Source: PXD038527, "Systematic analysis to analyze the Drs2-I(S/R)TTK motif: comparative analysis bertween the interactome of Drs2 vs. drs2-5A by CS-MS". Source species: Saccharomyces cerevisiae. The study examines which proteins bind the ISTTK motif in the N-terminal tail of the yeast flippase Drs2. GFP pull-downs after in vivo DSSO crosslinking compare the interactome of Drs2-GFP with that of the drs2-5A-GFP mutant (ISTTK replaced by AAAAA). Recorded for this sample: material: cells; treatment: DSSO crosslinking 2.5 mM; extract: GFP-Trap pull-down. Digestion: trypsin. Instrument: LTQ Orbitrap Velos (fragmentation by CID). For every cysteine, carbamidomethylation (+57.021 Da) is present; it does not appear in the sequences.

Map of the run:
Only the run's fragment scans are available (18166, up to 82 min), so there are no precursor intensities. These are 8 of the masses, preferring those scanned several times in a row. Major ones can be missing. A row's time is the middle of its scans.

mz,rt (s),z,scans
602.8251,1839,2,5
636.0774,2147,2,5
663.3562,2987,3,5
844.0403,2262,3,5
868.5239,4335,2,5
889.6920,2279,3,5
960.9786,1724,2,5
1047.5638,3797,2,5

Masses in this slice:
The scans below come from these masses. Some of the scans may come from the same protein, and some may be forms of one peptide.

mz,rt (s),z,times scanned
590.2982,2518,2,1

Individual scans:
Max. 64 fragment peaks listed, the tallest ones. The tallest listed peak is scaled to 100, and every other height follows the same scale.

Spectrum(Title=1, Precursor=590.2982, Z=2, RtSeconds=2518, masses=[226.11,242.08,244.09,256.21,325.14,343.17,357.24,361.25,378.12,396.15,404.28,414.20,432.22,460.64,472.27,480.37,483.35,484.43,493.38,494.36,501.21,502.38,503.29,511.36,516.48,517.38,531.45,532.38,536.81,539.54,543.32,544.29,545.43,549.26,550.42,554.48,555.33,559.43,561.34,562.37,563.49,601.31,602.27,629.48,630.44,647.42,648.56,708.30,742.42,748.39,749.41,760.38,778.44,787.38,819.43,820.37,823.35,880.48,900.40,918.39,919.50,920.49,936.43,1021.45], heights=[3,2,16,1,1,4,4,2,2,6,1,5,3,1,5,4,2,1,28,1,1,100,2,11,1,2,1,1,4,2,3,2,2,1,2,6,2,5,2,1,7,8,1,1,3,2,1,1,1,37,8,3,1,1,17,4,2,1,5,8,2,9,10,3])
Assignments: 357.24 -> y3 | 472.27 -> y4 | 601.31 -> y5 | 748.39 -> y6 | 819.43 -> y7 | 920.49 -> y8 | 432.22 -> b5 | 708.30 -> b7 | 823.35 -> b8 | 936.43 -> b9 | 343.17 -> b4-H2O | 414.20 -> b5-H2O | 918.39 -> b9-H2O | 749.41 -> y6 iso1
Ranking:
1. ASTTAFEDIPK | 99%

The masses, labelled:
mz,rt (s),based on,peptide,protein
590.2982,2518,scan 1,ASTTAFEDIPK,CDC50